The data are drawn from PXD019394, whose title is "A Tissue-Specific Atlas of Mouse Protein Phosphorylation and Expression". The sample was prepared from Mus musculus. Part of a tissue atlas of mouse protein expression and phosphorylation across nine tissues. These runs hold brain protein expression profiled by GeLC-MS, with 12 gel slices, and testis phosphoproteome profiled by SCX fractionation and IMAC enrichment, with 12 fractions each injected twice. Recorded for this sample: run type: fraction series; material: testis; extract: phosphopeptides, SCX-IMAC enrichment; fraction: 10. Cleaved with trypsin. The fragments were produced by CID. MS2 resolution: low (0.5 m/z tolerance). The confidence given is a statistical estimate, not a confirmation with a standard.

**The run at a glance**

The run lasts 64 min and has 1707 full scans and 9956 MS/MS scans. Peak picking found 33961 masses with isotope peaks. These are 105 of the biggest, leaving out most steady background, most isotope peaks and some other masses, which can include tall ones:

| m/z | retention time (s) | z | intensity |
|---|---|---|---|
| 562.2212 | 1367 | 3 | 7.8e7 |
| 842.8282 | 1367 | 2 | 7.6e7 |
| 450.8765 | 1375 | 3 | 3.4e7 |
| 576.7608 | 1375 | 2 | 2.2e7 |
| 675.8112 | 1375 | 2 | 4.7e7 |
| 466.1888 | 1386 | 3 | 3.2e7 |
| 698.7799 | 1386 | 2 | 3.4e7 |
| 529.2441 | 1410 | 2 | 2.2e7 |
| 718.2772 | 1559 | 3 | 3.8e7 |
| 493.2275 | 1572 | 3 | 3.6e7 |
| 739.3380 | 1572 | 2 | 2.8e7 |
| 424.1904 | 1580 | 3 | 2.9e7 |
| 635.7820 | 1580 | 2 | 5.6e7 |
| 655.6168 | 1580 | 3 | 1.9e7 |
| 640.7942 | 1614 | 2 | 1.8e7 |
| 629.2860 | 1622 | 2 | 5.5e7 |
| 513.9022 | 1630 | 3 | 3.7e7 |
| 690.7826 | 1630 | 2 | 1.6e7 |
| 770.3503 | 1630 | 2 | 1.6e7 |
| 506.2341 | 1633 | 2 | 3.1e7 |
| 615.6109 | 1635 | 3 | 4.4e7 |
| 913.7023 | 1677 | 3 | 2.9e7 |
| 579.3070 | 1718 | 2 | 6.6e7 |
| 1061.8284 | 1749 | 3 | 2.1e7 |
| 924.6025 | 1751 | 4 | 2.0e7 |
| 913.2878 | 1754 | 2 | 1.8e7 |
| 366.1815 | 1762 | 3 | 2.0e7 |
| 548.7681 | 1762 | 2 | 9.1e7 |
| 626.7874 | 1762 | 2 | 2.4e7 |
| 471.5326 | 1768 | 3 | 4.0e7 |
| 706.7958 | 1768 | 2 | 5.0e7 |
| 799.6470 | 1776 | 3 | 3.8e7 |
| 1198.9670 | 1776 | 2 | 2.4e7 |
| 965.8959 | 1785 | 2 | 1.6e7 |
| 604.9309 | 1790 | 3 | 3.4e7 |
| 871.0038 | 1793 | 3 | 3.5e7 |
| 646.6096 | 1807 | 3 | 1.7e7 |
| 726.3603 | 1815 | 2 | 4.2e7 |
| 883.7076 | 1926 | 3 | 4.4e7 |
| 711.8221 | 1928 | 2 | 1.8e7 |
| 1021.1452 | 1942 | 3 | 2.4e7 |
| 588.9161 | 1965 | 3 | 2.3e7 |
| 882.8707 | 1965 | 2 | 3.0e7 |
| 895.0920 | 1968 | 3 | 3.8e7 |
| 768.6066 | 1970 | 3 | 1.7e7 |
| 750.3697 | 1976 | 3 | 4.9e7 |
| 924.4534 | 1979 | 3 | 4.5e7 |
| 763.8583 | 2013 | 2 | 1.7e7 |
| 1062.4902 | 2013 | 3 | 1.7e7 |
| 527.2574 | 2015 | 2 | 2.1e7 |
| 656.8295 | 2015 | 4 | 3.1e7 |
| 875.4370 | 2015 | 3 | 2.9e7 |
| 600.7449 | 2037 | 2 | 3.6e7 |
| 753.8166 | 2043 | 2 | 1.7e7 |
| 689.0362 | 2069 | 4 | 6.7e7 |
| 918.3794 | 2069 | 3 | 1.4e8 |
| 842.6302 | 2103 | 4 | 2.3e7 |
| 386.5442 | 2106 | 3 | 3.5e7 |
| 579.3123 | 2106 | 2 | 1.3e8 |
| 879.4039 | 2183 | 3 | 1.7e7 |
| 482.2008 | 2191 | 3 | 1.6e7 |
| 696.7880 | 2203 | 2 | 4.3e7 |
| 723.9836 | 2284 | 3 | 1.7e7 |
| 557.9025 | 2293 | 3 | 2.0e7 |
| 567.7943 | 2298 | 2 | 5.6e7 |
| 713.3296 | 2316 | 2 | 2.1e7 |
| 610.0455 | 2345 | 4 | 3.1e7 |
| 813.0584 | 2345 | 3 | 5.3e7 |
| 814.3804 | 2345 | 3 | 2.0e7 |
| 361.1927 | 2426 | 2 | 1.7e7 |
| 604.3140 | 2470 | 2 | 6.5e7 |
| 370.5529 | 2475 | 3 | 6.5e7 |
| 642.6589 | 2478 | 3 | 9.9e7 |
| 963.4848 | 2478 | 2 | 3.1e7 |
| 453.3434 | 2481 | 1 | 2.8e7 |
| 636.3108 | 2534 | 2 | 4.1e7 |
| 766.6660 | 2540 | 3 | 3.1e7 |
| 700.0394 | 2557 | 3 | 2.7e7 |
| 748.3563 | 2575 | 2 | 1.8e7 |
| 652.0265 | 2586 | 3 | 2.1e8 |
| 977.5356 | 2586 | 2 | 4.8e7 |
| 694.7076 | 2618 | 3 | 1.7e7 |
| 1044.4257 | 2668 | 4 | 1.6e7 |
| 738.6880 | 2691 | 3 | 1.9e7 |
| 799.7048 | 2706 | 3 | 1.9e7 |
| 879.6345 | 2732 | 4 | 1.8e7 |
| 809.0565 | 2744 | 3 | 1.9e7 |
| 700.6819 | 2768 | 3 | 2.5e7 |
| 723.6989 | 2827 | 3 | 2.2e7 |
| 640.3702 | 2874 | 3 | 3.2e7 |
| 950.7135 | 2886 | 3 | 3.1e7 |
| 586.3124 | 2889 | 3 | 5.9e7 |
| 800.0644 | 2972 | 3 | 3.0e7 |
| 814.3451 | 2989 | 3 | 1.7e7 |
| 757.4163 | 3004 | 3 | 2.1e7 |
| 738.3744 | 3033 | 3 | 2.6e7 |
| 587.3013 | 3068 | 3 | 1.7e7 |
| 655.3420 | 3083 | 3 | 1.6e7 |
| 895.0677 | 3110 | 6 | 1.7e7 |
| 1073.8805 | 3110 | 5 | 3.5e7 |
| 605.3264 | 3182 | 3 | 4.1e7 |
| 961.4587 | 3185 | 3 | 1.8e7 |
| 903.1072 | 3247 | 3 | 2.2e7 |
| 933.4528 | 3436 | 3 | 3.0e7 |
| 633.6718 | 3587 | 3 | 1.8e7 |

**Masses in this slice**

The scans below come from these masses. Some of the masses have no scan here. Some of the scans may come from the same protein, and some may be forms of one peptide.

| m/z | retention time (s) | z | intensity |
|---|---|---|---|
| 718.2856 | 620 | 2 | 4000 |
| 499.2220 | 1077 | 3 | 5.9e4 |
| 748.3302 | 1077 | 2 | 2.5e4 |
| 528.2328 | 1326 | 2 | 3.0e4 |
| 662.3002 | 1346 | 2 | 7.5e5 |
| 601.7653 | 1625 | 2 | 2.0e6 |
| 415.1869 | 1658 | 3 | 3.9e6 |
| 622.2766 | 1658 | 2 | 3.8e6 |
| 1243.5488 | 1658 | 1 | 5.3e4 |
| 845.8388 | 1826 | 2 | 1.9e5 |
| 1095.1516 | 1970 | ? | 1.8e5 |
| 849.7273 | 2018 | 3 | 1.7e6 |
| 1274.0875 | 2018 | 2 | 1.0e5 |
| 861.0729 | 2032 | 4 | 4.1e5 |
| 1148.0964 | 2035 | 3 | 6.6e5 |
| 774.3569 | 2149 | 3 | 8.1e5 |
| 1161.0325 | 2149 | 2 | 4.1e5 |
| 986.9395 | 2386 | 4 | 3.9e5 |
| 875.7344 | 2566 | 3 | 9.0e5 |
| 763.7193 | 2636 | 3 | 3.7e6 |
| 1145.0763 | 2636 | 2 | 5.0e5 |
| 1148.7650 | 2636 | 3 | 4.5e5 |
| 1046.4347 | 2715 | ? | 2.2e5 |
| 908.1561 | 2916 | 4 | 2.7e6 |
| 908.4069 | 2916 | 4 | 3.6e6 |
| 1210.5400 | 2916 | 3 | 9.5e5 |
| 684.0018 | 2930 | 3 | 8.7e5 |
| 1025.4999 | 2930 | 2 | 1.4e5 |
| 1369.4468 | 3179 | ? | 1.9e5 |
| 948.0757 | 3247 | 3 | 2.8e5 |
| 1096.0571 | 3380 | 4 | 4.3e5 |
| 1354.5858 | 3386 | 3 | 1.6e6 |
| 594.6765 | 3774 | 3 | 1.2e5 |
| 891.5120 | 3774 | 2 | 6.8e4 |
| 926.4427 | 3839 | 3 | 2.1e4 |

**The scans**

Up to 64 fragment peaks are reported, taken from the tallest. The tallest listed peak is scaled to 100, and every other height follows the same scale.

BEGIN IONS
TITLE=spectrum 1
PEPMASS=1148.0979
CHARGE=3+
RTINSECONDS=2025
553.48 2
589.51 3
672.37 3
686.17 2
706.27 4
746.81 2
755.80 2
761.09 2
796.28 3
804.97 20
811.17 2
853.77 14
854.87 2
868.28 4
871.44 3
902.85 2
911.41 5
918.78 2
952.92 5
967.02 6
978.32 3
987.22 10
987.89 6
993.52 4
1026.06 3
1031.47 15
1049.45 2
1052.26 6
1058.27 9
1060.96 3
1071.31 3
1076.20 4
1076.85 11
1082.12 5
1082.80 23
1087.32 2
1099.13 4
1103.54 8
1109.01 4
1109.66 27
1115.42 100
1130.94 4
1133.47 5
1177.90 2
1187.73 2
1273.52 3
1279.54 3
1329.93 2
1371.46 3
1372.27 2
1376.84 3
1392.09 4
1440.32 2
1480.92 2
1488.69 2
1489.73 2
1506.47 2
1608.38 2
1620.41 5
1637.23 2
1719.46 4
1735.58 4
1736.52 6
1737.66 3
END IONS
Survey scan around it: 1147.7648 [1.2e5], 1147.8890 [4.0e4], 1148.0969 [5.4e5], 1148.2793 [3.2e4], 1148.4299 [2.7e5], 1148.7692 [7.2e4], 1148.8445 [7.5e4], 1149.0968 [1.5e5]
Best hit: GPDGTLENGEDHGPEDDPAS[Phospho]PASTEDEHYS[Phospho]R at M+1 0.50; alternatively GPDGTLENGEDHGPEDDPAS[Phospho]PAS[Phospho]TEDEHYSR at M+1 0.20; alternatively GPDGTLENGEDHGPEDDPAS[Phospho]PAST[Phospho]EDEHYSR at M+1 0.10
Localization is not certain.
From: Bromodomain and PHD finger-containing protein 3 (Brpf3, B2KF05)
Fragment annotation, assuming the first: 1115.42 [parent-H3PO4 3+] | 804.97 [y14-H3PO4 2+] | 853.77 [y14 2+] | 987.22 [b20-H3PO4 2+] | 1058.27 [y28 3+] | 911.41 [y15 2+] | 1082.12 [y18 2+] | 1735.58 [b17] | 1279.54 [b13] | 1273.52 [y11-H3PO4] | 1371.46 [y11] | 1187.73 [y21-H3PO4 2+] | 553.48 [y9-H3PO4 2+] | 1372.27 [y11 isotope]

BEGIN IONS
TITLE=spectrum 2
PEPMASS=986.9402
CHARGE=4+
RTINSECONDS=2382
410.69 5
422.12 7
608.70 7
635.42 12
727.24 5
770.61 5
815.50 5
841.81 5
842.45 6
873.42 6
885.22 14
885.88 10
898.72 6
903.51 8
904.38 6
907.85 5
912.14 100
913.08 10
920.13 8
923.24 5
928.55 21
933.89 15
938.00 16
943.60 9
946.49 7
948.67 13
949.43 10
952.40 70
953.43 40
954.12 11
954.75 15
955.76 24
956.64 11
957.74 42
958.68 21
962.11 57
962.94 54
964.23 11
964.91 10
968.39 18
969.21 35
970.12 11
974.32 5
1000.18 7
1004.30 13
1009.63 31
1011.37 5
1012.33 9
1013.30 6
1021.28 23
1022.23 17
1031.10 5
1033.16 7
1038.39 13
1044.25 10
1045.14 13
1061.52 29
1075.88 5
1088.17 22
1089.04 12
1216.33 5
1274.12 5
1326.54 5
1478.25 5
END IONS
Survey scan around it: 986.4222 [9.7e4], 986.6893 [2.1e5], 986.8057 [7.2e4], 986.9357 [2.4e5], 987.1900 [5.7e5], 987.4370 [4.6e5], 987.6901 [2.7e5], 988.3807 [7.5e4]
Best hit: DLDENEVERPEEENAS[Phospho]ANPPSGIEEEAAENGVAKPK at M+1 0.65; alternatively DLDENEVERPEEENASANPPS[Phospho]GIEEEAAENGVAKPK at M+1 0.15
Localization is not certain.
From: Pre-mRNA 3'-end-processing factor FIP1 (Fip1l1, Q9D824), if the peptide is right
Fragment annotation, assuming the first: 912.14 [y18 2+] | 962.11 [parent-H3PO4 4+] | 969.21 [y19 2+] | 1061.52 [b18 2+] | 955.76 [b17-H3PO4 2+] | 1088.17 [y21 2+] | 1004.30 [b17 2+ or y20 2+] | 1044.25 [y29 3+ or y30-H3PO4 3+] | 885.88 [b15 2+] | 1012.33 [b18-H3PO4 2+] | 920.13 [b16-H3PO4 2+] | 842.45 [y8] | 1326.54 [b11]

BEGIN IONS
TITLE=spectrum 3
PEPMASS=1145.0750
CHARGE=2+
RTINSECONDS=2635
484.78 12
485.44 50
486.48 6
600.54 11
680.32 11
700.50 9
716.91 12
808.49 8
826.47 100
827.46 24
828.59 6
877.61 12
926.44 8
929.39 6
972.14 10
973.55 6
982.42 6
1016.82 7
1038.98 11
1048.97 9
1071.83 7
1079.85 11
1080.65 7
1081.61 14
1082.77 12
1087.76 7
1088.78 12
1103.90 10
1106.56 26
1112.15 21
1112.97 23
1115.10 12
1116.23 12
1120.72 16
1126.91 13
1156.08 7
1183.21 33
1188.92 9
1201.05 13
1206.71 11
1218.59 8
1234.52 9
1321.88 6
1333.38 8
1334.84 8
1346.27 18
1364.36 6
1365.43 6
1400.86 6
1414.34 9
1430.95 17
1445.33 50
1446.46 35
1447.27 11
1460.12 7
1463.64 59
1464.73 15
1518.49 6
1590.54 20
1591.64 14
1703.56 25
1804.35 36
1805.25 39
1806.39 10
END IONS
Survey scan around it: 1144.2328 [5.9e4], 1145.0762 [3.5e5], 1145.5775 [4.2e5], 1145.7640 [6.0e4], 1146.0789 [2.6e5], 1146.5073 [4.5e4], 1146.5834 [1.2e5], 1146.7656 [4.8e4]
Best hit: EQGATVLC[Carbamidomethyl]GGEVYVPEDPKLK 0.99
From: 4-trimethylaminobutyraldehyde dehydrogenase (Aldh9a1, Q9JLJ2)
Fragment annotation: 826.47 [y7] | 1463.64 [b14] | 485.44 [y4] | 827.46 [y7 isotope] | 1590.54 [y14] | 1430.95 [y13] | 1464.73 [b14 isotope] | 1591.64 [y14 isotope] | 1088.78 [y9] | 600.54 [y5] | 808.49 [y7-H2O] | 1016.82 [y19 2+] | 973.55 [b10] | 1365.43 [b13 isotope] | 486.48 [y4 isotope] | 1364.36 [b13]

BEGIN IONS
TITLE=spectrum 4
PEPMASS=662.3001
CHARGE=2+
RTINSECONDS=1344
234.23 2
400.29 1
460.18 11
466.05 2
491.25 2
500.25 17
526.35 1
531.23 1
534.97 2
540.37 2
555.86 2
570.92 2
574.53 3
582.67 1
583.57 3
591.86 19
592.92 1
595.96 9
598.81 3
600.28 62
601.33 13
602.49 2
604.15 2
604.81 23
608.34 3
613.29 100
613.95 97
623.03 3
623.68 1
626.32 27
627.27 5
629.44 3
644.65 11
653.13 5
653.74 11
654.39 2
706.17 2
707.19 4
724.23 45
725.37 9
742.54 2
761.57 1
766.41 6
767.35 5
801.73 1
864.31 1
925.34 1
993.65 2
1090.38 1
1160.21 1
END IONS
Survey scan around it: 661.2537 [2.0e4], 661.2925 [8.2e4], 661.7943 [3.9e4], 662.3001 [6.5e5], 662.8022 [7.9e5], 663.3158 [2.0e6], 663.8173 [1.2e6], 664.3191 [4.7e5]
Best hit: ISQRDPS[Phospho]PESK 0.99
From: Polyhomeotic-like protein 3 (Phc3, Q8CHP6)
Fragment annotation: 613.29 [parent-H3PO4 2+] | 600.28 [b5] | 724.23 [y6] | 626.32 [y6-H3PO4] | 601.33 [b5 isotope] | 460.18 [y4] | 725.37 [y6 isotope] | 766.41 [b7-H3PO4] | 653.13 [parent-H2O 2+] | 707.19 [y6-NH3] | 706.17 [y6-H2O] | 540.37 [b10-H3PO4 2+]

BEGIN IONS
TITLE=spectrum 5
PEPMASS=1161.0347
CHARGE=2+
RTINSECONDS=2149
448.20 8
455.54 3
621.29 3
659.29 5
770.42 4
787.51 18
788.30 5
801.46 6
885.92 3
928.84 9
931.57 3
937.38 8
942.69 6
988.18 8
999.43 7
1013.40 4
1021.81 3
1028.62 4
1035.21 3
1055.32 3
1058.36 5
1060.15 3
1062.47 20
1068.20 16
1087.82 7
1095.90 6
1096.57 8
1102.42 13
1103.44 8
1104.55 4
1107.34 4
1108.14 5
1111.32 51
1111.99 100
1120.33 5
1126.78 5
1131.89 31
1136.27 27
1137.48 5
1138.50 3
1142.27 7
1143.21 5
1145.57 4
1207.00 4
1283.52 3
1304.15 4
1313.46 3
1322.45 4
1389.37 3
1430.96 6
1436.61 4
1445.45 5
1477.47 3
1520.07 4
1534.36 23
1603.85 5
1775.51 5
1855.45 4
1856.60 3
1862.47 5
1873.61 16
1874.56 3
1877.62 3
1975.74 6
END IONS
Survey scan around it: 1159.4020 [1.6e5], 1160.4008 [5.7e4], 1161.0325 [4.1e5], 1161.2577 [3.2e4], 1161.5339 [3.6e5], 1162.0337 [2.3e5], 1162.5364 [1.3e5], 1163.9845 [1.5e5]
Best hit: [Gln->pyro-Glu]-QHAQPNQPDS[Phospho]PQETQIIQAK 0.95
From: G1/S-specific cyclin-E2 (Ccne2, Q9Z238)
Fragment annotation: 1111.99 [parent-H3PO4 2+] | 1534.36 [y13] | 787.51 [b7] | 1873.61 [y16] | 1068.20 [b10-H3PO4] | 928.84 [y16-H2O 2+ or y16-NH3 2+] | 1096.57 [y19-H2O 2+] | 937.38 [y16 2+] | 448.20 [b4] | 999.43 [b9] | 801.46 [y7] | 1975.74 [b17] | 659.29 [b6] | 1436.61 [y13-H3PO4] | 770.42 [b7-NH3] | 1874.56 [y16 isotope]

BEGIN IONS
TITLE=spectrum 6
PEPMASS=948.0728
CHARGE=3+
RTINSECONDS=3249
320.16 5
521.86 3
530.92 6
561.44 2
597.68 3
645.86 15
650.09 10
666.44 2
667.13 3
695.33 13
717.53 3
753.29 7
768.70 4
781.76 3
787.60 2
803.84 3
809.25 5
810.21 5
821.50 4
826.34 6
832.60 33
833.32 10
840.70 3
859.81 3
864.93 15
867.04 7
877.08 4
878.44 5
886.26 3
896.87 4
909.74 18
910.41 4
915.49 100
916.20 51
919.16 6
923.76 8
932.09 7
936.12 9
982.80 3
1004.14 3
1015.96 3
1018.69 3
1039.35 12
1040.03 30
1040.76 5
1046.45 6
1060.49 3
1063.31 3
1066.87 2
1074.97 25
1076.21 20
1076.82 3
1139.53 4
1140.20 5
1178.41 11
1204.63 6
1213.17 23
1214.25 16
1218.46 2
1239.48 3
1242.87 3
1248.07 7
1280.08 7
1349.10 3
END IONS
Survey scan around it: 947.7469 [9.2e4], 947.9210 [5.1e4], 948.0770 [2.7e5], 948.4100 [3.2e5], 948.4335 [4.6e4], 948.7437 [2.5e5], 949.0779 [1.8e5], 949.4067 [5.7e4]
Best hit: SYS[Phospho]FEASEEDLDVDDKVEELMRR 0.55; alternatively S[Phospho]YSFEASEEDLDVDDKVEELMRR 0.40
Localization is not certain.
From: Homeobox-containing protein 1 (Hmbox1, Q8BJA3)
Fragment annotation, assuming the first: 915.49 [parent-H3PO4 3+] | 1074.97 [y18 2+] | 1213.17 [y20 2+] | 645.86 [y10 2+] | 864.93 [y21 3+] | 695.33 [y11 2+] | 1039.35 [y17 2+] | 833.32 [y6] | 867.04 [y14 2+] | 320.16 [b3-H3PO4] | 1139.53 [y19 2+] | 1060.49 [y8] | 667.13 [b6-H3PO4]

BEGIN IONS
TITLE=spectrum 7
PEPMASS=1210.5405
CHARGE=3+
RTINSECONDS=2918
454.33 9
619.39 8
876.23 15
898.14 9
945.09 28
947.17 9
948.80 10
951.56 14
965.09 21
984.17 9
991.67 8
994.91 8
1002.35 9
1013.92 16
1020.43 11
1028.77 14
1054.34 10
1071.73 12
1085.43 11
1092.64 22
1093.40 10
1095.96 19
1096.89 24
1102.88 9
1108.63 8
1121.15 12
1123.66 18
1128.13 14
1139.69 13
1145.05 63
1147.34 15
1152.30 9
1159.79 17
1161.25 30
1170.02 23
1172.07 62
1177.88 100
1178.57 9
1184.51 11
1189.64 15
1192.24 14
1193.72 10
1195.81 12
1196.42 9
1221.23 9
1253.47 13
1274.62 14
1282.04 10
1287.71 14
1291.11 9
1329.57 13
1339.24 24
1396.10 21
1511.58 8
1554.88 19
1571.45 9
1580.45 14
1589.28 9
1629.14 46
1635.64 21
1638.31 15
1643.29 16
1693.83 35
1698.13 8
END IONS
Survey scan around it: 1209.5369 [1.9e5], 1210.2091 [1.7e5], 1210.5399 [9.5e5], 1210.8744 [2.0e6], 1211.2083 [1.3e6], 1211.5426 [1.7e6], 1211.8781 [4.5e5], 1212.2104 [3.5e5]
Best hit: KPES[Phospho]PYGHLSDAPDS[Phospho]PRPVMTSEDSGLFSPIR 0.85
From: A kinase anchor protein 11 (Akap11, E9Q777)
Fragment annotation: 1177.88 [parent-H3PO4 3+] | 1629.14 [y29-H2O 2+] | 1693.83 [y30-H2O 2+] | 945.09 [y17 2+] | 1170.02 [y21 2+] | 1092.64 [y29 3+] | 1396.10 [y25 2+] | 1635.64 [y15] | 1554.88 [y28 2+] | 1095.96 [b19 2+] | 1638.31 [y29 2+] | 1189.64 [y11-H2O] | 1028.77 [y18 2+] | 1121.15 [y21-H3PO4 2+] | 454.33 [y4-H2O] | 1589.28 [y29-H3PO4 2+] | 619.39 [y5]

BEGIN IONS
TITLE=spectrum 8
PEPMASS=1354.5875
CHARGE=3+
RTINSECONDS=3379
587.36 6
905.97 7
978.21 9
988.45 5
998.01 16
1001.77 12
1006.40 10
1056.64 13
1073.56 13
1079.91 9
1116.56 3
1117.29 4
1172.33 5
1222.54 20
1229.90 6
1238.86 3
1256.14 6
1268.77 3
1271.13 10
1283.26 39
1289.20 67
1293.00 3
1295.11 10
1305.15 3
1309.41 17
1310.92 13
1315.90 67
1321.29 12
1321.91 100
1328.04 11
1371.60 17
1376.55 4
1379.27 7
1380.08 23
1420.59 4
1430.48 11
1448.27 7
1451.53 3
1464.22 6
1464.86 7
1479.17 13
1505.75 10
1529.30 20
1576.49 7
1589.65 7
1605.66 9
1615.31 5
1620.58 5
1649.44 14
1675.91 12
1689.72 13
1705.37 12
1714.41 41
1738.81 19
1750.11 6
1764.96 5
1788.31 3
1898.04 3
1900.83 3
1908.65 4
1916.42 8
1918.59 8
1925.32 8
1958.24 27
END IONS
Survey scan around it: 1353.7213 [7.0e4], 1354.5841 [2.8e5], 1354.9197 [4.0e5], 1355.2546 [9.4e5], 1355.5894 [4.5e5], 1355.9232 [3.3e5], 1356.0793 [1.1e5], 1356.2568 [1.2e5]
Best hit: NASTSFQELEDKKELS[Phospho]EES[Phospho]EDEELQLEEFPMLK 0.70; alternatively NAS[Phospho]TSFQELEDKKELSEES[Phospho]EDEELQLEEFPMLK 0.05; alternatively NASTS[Phospho]FQELEDKKELSEES[Phospho]EDEELQLEEFPMLK 0.05
Localization is not certain.
From: DnaJ homolog subfamily C member 2 (Dnajc2, P54103)
Fragment annotation, assuming the first: 1321.91 [parent-H3PO4 3+] | 1714.41 [b28 2+] | 1958.24 [b32 2+] | 1222.54 [b11] | 1738.81 [b29-H3PO4 2+] | 1371.60 [y22-H3PO4 2+] | 1649.44 [b27 2+] | 1073.56 [b18 2+] | 1705.37 [b28-H2O 2+] | 1505.75 [y12] | 1006.40 [y8] | 978.21 [b9] | 1925.32 [y32-H3PO4 2+] | 1589.65 [b14-H2O] | 1464.86 [b24 2+] | 988.45 [y8-H2O] | 1172.33 [b20-H3PO4 2+] | 1420.59 [y22 2+] | 1376.55 [y11] | 1116.56 [y9-H2O]

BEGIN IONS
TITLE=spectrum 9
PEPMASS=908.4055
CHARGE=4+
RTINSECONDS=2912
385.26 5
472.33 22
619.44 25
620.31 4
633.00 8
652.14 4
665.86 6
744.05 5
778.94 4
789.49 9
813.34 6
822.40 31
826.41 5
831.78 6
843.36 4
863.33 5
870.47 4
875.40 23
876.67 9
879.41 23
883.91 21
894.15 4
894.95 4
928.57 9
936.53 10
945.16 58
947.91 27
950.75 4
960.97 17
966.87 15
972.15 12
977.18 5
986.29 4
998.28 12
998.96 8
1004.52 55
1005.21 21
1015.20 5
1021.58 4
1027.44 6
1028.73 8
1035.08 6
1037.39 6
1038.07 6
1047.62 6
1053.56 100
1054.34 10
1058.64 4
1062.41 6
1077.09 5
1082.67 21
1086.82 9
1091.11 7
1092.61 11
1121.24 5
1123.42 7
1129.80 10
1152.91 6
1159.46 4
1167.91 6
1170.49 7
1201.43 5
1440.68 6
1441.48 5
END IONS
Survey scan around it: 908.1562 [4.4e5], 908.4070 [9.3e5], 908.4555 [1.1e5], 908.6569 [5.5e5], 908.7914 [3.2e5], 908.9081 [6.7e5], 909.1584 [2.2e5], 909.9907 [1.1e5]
Best hit: KPES[Phospho]PYGHLSDAPDS[Phospho]PRPVMTSEDSGLFSPIR at M+1 0.65; alternatively KPESPYGHLS[Phospho]DAPDS[Phospho]PRPVMTSEDSGLFSPIR at M+1 0.20
Localization is not certain.
From: A kinase anchor protein 11 (Akap11, E9Q777)
Fragment annotation, assuming the first: 1053.56 [b28 3+] | 945.16 [y17 2+] | 822.40 [b15-H3PO4 2+ or b7-NH3] | 947.91 [b25 3+] | 619.44 [y5] | 472.33 [y4] | 883.91 [parent-H3PO4 4+] | 966.87 [b26 3+] | 998.28 [b17 2+] | 972.15 [b27-H3PO4 3+ or y27-H3PO4 3+] | 1092.61 [y29 3+] | 876.67 [y8] | 789.49 [y7] | 1028.73 [y18 2+] | 633.00 [b12-H3PO4 2+] | 1440.68 [b26-H2O 2+] | 1121.24 [y21-H3PO4 2+] | 385.26 [y3] | 620.31 [y5 isotope] | 1159.46 [b10-NH3]

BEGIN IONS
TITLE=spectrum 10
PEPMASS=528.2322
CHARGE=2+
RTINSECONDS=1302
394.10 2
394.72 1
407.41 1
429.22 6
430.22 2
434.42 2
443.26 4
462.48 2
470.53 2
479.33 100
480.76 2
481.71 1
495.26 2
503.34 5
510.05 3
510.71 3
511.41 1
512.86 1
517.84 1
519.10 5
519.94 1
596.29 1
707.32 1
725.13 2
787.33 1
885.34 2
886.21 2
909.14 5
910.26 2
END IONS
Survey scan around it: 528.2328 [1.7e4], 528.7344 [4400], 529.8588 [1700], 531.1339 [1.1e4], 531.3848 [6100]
Best hit: GLC[Carbamidomethyl]ES[Phospho]PGKK 0.85
From: Extended synaptotagmin-3 (Esyt3, Q5DTI8)
Fragment annotation: 479.33 [parent-H3PO4 2+] | 429.22 [y4] | 909.14 [b8] | 519.10 [parent-H2O 2+] | 443.26 [y7 2+] | 394.10 [y7-H3PO4 2+] | 430.22 [y4 isotope] | 910.26 [b8 isotope] | 787.33 [y7-H3PO4]

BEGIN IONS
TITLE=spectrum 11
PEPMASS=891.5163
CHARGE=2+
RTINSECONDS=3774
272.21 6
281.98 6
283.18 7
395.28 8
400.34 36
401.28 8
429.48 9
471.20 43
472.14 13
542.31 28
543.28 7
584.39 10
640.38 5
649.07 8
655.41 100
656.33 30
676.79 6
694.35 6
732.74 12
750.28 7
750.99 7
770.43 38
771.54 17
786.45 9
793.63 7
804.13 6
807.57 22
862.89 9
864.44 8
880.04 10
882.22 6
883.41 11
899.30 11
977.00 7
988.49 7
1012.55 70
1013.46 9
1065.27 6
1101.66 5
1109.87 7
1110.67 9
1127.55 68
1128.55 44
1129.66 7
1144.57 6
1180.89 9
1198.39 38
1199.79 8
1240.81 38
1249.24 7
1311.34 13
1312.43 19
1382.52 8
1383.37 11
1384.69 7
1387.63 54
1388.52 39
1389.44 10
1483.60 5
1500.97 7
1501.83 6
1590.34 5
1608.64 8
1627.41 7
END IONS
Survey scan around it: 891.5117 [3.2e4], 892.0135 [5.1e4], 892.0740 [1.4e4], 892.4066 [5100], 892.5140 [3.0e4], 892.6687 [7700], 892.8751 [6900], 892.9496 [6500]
Best hit: PAIIFIDELDAIAPKR 0.99
From: Transitional endoplasmic reticulum ATPase (Vcp, Q01853)
Fragment annotation: 655.41 [y6 or b6] | 1012.55 [y9] | 1127.55 [y10] | 1387.63 [y12] | 1128.55 [y10 isotope] | 471.20 [y4] | 1388.52 [y12 isotope] | 1240.81 [y11] | 770.43 [y7 or b7] | 400.34 [y3] | 542.31 [b5] | 807.57 [y14 2+] | 472.14 [y4 isotope] | 584.39 [y5] | 1013.46 [y9 isotope] | 401.28 [y3 isotope] | 395.28 [b4] | 543.28 [b5 isotope] | 750.99 [y13 2+] | 694.35 [y12 2+]

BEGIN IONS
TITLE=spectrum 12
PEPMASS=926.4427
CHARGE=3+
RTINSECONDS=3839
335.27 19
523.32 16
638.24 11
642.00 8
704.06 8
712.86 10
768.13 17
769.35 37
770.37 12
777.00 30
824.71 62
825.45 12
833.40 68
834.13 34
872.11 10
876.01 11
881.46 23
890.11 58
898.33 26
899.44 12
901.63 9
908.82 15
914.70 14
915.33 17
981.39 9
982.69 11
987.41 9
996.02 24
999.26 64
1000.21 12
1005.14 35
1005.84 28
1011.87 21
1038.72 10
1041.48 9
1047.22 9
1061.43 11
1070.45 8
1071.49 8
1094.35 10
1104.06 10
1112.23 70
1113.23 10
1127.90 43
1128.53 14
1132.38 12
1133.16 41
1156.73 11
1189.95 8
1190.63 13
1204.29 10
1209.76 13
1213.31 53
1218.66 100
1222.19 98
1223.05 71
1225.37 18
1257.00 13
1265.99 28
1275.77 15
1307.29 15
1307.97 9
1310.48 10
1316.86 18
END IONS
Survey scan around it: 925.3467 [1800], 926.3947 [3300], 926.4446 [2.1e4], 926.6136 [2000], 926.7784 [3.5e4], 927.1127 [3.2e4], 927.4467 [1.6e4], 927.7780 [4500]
Best hit: GGNIGDGGGAADRVINQILTEMDGMSTK 0.99
From: Transitional endoplasmic reticulum ATPase (Vcp, Q01853)
Fragment annotation: 1218.66 [y24 2+] | 1222.19 [b25 2+] | 1112.23 [y10] | 833.40 [b18 2+] | 999.26 [y9] | 890.11 [b19 2+] | 1127.90 [b23 2+] | 769.35 [y7] | 1005.14 [b21 2+] | 777.00 [b17 2+] | 1265.99 [b26 2+ or y25-H2O 2+] | 898.33 [y8] | 996.02 [b21-H2O 2+] | 1011.87 [y18 2+] | 335.27 [y3] | 1225.37 [y11] | 523.32 [y5] | 770.37 [y7 isotope] | 1132.38 [y22 2+] | 899.44 [y8 isotope] | 1000.21 [y9 isotope] | 638.24 [y6] | 1156.73 [b24 2+] | 1061.43 [b22-H2O 2+] | 1113.23 [y10 isotope] | 1094.35 [y10-H2O] | 1104.06 [y21 2+] | 1310.48 [b15] | 712.86 [b16 2+] | 981.39 [y9-H2O] | 1047.22 [y19 2+] | 1070.45 [b22 2+ or a13] | 1189.95 [y23 2+]

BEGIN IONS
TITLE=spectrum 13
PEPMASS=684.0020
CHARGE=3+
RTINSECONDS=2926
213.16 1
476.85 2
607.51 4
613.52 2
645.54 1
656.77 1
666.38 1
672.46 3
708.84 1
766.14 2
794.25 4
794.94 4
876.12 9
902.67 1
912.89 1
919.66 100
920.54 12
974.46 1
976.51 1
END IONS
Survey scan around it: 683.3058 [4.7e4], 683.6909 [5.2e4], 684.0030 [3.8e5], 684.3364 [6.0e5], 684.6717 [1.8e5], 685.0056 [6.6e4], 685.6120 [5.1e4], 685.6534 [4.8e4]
Best hit: VISYGNDYADLPEYFKR 0.99
From: Protein FAM118B (Fam118b, Q8C569)
Fragment annotation: 919.66 [y15 2+] | 876.12 [y14 2+] | 607.51 [y15-H2O 3+] | 766.14 [y12 2+]

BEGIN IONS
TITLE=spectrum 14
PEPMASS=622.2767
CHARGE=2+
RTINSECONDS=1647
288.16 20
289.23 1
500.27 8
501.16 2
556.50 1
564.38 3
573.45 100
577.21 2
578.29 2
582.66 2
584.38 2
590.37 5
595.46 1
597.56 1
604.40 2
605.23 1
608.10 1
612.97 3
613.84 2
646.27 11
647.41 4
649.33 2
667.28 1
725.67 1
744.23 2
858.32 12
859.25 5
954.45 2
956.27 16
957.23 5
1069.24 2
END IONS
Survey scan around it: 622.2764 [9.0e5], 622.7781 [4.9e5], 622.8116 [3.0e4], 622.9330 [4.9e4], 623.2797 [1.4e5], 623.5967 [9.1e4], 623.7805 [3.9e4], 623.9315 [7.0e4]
Best hit: YGRAES[Phospho]PDLR 0.90
From: Pre-mRNA 3'-end-processing factor FIP1 (Fip1l1, Q9D824)
Fragment annotation: 573.45 [parent-H3PO4 2+] | 288.16 [y2] | 956.27 [b8] | 858.32 [b8-H3PO4] | 646.27 [b6-H3PO4] | 500.27 [y4] | 957.23 [b8 isotope] | 859.25 [b8-H3PO4 isotope] | 647.41 [b6-H3PO4 isotope] | 577.21 [b5] | 744.23 [b6] | 501.16 [y4 isotope]

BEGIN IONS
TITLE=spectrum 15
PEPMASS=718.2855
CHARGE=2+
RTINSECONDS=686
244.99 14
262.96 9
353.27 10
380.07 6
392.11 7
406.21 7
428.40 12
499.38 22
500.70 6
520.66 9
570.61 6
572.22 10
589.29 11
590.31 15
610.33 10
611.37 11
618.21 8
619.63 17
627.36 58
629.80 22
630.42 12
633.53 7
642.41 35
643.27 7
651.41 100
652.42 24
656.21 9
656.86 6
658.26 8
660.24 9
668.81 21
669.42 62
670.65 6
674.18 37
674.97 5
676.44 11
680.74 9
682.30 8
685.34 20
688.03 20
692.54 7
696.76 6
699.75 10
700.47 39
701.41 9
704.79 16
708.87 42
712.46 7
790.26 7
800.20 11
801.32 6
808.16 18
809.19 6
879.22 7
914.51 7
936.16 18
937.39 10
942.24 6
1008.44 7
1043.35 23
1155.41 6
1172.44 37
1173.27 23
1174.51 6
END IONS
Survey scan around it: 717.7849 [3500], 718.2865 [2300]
Best hit: KGQGGAGAGDDEEED at M+1 0.90
From: Small ribosomal subunit protein uS4 (Rps9, Q6ZWN5)
Fragment annotation: 651.41 [b14 2+] | 627.36 [b8] | 708.87 [parent-H2O 2+] | 1172.44 [b13] | 1043.35 [b12] | 1173.27 [b13 isotope] | 499.38 [b6] | 808.16 [y7] | 936.16 [y9] | 244.99 [y2-H2O] | 428.40 [b5] | 353.27 [b4-H2O] | 610.33 [b8-NH3] | 262.96 [y2] | 618.21 [y5-H2O] | 392.11 [y3] | 914.51 [b11] | 879.22 [y8] | 790.26 [y7-H2O] | 809.19 [y7 isotope] | 1155.41 [b13-NH3]

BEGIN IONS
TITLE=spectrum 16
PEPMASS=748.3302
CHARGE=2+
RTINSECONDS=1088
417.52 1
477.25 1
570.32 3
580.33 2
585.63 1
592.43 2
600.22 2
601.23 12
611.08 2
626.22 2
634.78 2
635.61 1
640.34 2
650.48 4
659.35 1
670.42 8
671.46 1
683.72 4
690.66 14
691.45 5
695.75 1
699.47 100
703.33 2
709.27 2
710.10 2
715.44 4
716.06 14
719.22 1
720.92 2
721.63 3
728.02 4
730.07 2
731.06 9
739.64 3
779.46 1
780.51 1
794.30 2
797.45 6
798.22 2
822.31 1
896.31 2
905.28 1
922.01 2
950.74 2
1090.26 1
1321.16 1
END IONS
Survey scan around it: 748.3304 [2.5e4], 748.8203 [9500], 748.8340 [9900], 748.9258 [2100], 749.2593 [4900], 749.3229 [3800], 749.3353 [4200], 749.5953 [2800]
Best hit: INENEKS[Phospho]PSQNR 0.98
From: Fizzy-related protein homolog (Fzr1, Q9R1K5)
Fragment annotation: 699.47 [parent-H3PO4 2+] | 601.23 [y5] | 670.42 [y6-H3PO4] | 797.45 [b7-H3PO4] | 570.32 [y9 2+] | 896.31 [y7] | 710.10 [b6-H2O] | 600.22 [b5] | 671.46 [y6-H3PO4 isotope]

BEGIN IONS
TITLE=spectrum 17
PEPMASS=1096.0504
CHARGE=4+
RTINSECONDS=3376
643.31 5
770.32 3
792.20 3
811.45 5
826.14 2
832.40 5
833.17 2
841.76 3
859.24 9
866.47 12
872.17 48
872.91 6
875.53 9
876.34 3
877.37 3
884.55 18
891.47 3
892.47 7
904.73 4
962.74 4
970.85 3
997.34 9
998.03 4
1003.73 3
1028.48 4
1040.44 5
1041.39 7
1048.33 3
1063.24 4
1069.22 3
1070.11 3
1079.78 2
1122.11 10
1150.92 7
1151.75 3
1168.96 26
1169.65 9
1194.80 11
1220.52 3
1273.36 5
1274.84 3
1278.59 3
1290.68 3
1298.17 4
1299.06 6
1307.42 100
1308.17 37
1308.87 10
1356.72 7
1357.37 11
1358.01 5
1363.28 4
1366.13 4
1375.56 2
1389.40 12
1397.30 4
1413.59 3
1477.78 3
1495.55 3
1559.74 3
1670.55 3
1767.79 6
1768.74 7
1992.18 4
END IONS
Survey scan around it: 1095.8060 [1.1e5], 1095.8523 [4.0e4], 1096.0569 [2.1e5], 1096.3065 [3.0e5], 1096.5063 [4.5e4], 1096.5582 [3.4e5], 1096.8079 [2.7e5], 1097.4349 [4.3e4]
Best hit: ESSEDTEVPLPN[Deamidated]KEIVPESGYSASIDEINEADLVRPLLPK 0.50; alternatively ESSEDTEVPLPNKEIVPESGYSASIDEIN[Deamidated]EADLVRPLLPK 0.15
Localization is not certain.
From: Protein SON (Son, Q9QX47), if the peptide is right
Fragment annotation, assuming the first: 1307.42 [y24 2+] | 872.17 [y24 3+] | 1168.96 [y32 3+] | 1389.40 [y38 3+] | 1122.11 [y20 2+] | 997.34 [y18 2+] | 859.24 [b8-H2O] | 1356.72 [y25 2+] | 998.03 [b18 2+] | 1413.59 [y26 2+]

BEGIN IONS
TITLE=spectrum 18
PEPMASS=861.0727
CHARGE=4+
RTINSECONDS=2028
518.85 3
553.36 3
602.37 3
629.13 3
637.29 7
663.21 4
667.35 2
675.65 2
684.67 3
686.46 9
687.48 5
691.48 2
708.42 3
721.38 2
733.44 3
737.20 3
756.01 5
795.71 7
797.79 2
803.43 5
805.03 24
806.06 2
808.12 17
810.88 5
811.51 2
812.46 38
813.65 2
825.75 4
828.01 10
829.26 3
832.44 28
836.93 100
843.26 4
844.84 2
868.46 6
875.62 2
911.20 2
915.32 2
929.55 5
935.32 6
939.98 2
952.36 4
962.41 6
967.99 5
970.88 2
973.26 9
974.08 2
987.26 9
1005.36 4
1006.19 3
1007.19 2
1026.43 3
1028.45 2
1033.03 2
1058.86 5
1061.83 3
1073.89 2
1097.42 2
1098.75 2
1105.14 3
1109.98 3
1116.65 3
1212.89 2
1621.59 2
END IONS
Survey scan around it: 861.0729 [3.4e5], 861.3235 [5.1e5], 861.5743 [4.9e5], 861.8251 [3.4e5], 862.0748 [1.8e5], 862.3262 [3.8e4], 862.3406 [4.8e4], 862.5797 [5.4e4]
Best hit: GPDGTLENGEDHGPEDDPAS[Phospho]PAS[Phospho]TEDEHYSR 0.75; alternatively GPDGTLENGEDHGPEDDPAS[Phospho]PAST[Phospho]EDEHYSR 0.20
Localization is not certain.
From: Bromodomain and PHD finger-containing protein 3 (Brpf3, B2KF05)
Fragment annotation, assuming the first: 836.93 [parent-H3PO4 4+] | 805.03 [y14-H3PO4 2+] | 686.46 [y11 2+] | 987.26 [b20-H3PO4 2+] | 637.29 [y11-H3PO4 2+] | 935.32 [y7] | 868.46 [b17 2+] | 810.88 [b16 2+] | 553.36 [y9-H3PO4 2+] | 691.48 [y5]

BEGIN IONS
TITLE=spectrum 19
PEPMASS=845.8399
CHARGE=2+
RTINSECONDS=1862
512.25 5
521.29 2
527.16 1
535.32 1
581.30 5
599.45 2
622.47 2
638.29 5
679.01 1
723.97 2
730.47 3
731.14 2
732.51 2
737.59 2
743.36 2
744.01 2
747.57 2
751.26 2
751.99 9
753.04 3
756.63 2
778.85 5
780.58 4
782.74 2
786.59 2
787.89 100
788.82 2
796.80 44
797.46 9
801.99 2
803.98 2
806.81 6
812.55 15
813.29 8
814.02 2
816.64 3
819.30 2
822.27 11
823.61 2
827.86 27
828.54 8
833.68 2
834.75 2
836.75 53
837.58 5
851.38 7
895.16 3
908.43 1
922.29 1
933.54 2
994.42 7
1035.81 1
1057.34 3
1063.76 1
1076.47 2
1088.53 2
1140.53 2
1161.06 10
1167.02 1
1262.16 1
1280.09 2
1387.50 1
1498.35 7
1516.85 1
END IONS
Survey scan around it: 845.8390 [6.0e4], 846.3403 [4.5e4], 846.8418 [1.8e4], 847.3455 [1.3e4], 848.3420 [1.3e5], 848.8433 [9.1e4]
Best hit: EREDS[Phospho]GDAETQAFR 0.99
From: Bromodomain-containing protein 7 (Brd7, O88665)
Fragment annotation: 836.75 [parent-H2O 2+] | 796.80 [parent-H3PO4 2+] | 822.27 [y7] | 1161.06 [y10] | 994.42 [y9] | 1498.35 [b13-H2O] | 581.30 [y10 2+] | 512.25 [b4-H2O]

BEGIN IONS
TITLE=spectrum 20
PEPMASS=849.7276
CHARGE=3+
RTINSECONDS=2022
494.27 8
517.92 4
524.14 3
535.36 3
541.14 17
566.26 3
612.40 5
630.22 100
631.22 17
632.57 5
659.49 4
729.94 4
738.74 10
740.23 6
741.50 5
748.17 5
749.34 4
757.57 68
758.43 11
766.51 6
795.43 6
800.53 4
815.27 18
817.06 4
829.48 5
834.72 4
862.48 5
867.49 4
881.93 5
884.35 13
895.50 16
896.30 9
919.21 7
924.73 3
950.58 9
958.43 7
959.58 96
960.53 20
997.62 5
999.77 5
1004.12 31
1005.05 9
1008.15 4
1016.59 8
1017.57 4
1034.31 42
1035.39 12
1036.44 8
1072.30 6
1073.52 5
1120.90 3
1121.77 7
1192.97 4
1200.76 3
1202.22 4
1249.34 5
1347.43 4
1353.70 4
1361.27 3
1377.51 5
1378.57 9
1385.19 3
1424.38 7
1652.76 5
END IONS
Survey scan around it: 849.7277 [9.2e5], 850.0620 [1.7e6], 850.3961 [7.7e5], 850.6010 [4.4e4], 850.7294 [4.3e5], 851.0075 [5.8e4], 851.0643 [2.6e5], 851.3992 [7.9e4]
Best hit: PEKGEPPALDPESQGGEAQPPEC[Carbamidomethyl]K 0.99
From: FK506-binding protein 15 (Fkbp15, Q6P9Q6)
Fragment annotation: 630.22 [y5] | 959.58 [b19 2+] | 757.57 [y14 2+] | 1034.31 [b10] | 1004.12 [y19 2+] | 815.27 [y15 2+] | 541.14 [b5] | 631.22 [y5 isotope] | 895.50 [b18 2+] | 1035.39 [b10 isotope] | 738.74 [b14 2+] | 950.58 [b19-H2O 2+] | 958.43 [y8] | 740.23 [y6-H2O] | 1072.30 [y10] | 795.43 [b16 2+] | 829.48 [y7] | 1008.15 [b20 2+] | 1347.43 [b13] | 566.26 [b11 2+] | 1120.90 [b22 2+] | 524.14 [b5-NH3]

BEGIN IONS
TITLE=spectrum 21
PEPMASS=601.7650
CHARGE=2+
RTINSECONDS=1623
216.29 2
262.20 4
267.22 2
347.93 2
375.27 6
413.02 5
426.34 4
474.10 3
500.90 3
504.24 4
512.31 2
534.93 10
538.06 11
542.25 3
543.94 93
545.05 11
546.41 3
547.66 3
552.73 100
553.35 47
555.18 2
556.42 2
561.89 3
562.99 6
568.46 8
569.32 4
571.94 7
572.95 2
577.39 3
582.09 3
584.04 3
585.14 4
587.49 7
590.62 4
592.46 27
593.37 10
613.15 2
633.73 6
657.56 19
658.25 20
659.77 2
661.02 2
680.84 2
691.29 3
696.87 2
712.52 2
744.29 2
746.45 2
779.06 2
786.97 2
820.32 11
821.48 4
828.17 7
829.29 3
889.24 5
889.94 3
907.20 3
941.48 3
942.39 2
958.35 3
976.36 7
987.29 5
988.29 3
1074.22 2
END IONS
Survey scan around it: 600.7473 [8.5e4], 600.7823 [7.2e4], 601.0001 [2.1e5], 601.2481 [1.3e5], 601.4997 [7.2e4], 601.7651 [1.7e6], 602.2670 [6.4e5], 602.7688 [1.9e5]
Best hit: KSS[Phospho]C[Carbamidomethyl]DAVLSR 0.85; alternatively KS[Phospho]SC[Carbamidomethyl]DAVLSR 0.10
Localization is not certain.
From: Rho GTPase-activating protein 20 (Arhgap20, Q6IFT4)
Fragment annotation, assuming the first: 552.73 [parent-H3PO4 2+] | 592.46 [parent-H2O 2+] | 658.25 [b5] | 820.32 [y7] | 538.06 [y9 2+] | 828.17 [b7] | 976.36 [y9-H3PO4] | 375.27 [y3] | 987.29 [y8] | 889.24 [y8-H3PO4] | 821.48 [y7 isotope] | 262.20 [y2] | 988.29 [y8 isotope] | 941.48 [b8] | 474.10 [y4] | 829.29 [b7 isotope] | 1074.22 [y9] | 942.39 [b8 isotope]

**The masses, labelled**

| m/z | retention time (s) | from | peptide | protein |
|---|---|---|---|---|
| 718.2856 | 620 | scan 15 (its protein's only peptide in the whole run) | KGQGGAGAGDDEEED at M+1 | Rps9 (rests on one peptide) |
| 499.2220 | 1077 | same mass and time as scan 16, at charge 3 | INENEKS[Phospho]PSQNR | Fzr1 |
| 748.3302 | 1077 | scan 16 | INENEKS[Phospho]PSQNR | Fzr1 |
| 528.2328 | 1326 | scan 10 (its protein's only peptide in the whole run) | GLC[Carbamidomethyl]ES[Phospho]PGKK | Esyt3 (rests on one peptide) |
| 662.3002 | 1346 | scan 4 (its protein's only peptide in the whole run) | ISQRDPS[Phospho]PESK | Phc3 (rests on one peptide) |
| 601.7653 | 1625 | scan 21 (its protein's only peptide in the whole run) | KSS[Phospho]C[Carbamidomethyl]DAVLSR (site uncertain) | Arhgap20 (rests on one peptide) |
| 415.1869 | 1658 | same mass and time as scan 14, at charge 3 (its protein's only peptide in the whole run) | YGRAES[Phospho]PDLR | Fip1l1 (rests on one peptide) |
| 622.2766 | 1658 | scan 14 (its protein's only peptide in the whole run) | YGRAES[Phospho]PDLR | Fip1l1 (rests on one peptide) |
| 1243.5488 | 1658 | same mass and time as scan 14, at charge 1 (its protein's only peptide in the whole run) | YGRAES[Phospho]PDLR | Fip1l1 (rests on one peptide) |
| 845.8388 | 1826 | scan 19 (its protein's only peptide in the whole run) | EREDS[Phospho]GDAETQAFR | Brd7 (rests on one peptide) |
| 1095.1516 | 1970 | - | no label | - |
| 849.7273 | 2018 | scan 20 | PEKGEPPALDPESQGGEAQPPEC[Carbamidomethyl]K | Fkbp15 |
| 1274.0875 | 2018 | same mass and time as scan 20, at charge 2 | PEKGEPPALDPESQGGEAQPPEC[Carbamidomethyl]K | Fkbp15 |
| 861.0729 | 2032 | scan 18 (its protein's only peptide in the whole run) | GPDGTLENGEDHGPEDDPAS[Phospho]PAS[Phospho]TEDEHYSR (site uncertain) | Brpf3 (rests on one peptide) |
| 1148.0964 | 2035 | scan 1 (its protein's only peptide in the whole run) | GPDGTLENGEDHGPEDDPAS[Phospho]PASTEDEHYS[Phospho]R at M+1 (site uncertain) | Brpf3 (rests on one peptide) |
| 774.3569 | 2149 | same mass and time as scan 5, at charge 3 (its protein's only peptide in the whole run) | [Gln->pyro-Glu]-QHAQPNQPDS[Phospho]PQETQIIQAK | Ccne2 (rests on one peptide) |
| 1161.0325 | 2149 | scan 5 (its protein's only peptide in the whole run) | [Gln->pyro-Glu]-QHAQPNQPDS[Phospho]PQETQIIQAK | Ccne2 (rests on one peptide) |
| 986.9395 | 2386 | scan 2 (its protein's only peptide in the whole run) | DLDENEVERPEEENAS[Phospho]ANPPSGIEEEAAENGVAKPK at M+1 (uncertain) | Fip1l1, if the peptide is right (rests on one peptide) |
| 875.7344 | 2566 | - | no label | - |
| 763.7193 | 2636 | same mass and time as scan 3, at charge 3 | EQGATVLC[Carbamidomethyl]GGEVYVPEDPKLK | Aldh9a1 |
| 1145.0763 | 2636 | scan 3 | EQGATVLC[Carbamidomethyl]GGEVYVPEDPKLK | Aldh9a1 |
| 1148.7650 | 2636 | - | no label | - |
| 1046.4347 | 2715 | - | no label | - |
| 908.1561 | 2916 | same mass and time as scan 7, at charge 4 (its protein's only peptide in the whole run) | KPES[Phospho]PYGHLSDAPDS[Phospho]PRPVMTSEDSGLFSPIR | Akap11 (rests on one peptide) |
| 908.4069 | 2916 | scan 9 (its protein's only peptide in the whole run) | KPES[Phospho]PYGHLSDAPDS[Phospho]PRPVMTSEDSGLFSPIR at M+1 (site uncertain) | Akap11 (rests on one peptide) |
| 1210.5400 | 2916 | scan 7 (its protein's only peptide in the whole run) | KPES[Phospho]PYGHLSDAPDS[Phospho]PRPVMTSEDSGLFSPIR | Akap11 (rests on one peptide) |
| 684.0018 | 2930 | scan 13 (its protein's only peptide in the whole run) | VISYGNDYADLPEYFKR | Fam118b (rests on one peptide) |
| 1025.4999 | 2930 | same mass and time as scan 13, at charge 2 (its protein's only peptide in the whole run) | VISYGNDYADLPEYFKR | Fam118b (rests on one peptide) |
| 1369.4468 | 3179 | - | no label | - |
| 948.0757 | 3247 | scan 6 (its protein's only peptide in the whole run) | SYS[Phospho]FEASEEDLDVDDKVEELMRR (site uncertain) | Hmbox1 (rests on one peptide) |
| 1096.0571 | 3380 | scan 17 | ESSEDTEVPLPN[Deamidated]KEIVPESGYSASIDEINEADLVRPLLPK (only a guess) | Son, if the peptide is right |
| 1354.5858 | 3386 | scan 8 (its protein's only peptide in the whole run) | NASTSFQELEDKKELS[Phospho]EES[Phospho]EDEELQLEEFPMLK (site uncertain) | Dnajc2 (rests on one peptide) |
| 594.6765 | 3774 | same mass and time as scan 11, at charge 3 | PAIIFIDELDAIAPKR | Vcp |
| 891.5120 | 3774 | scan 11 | PAIIFIDELDAIAPKR | Vcp |
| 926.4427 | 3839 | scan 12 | GGNIGDGGGAADRVINQILTEMDGMSTK | Vcp |

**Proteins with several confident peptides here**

- Scans 11 and 12: 2 peptides of Transitional endoplasmic reticulum ATPase (Vcp, Q01853). These scans cover residues 298-313 and 587-614 of its 806 residues.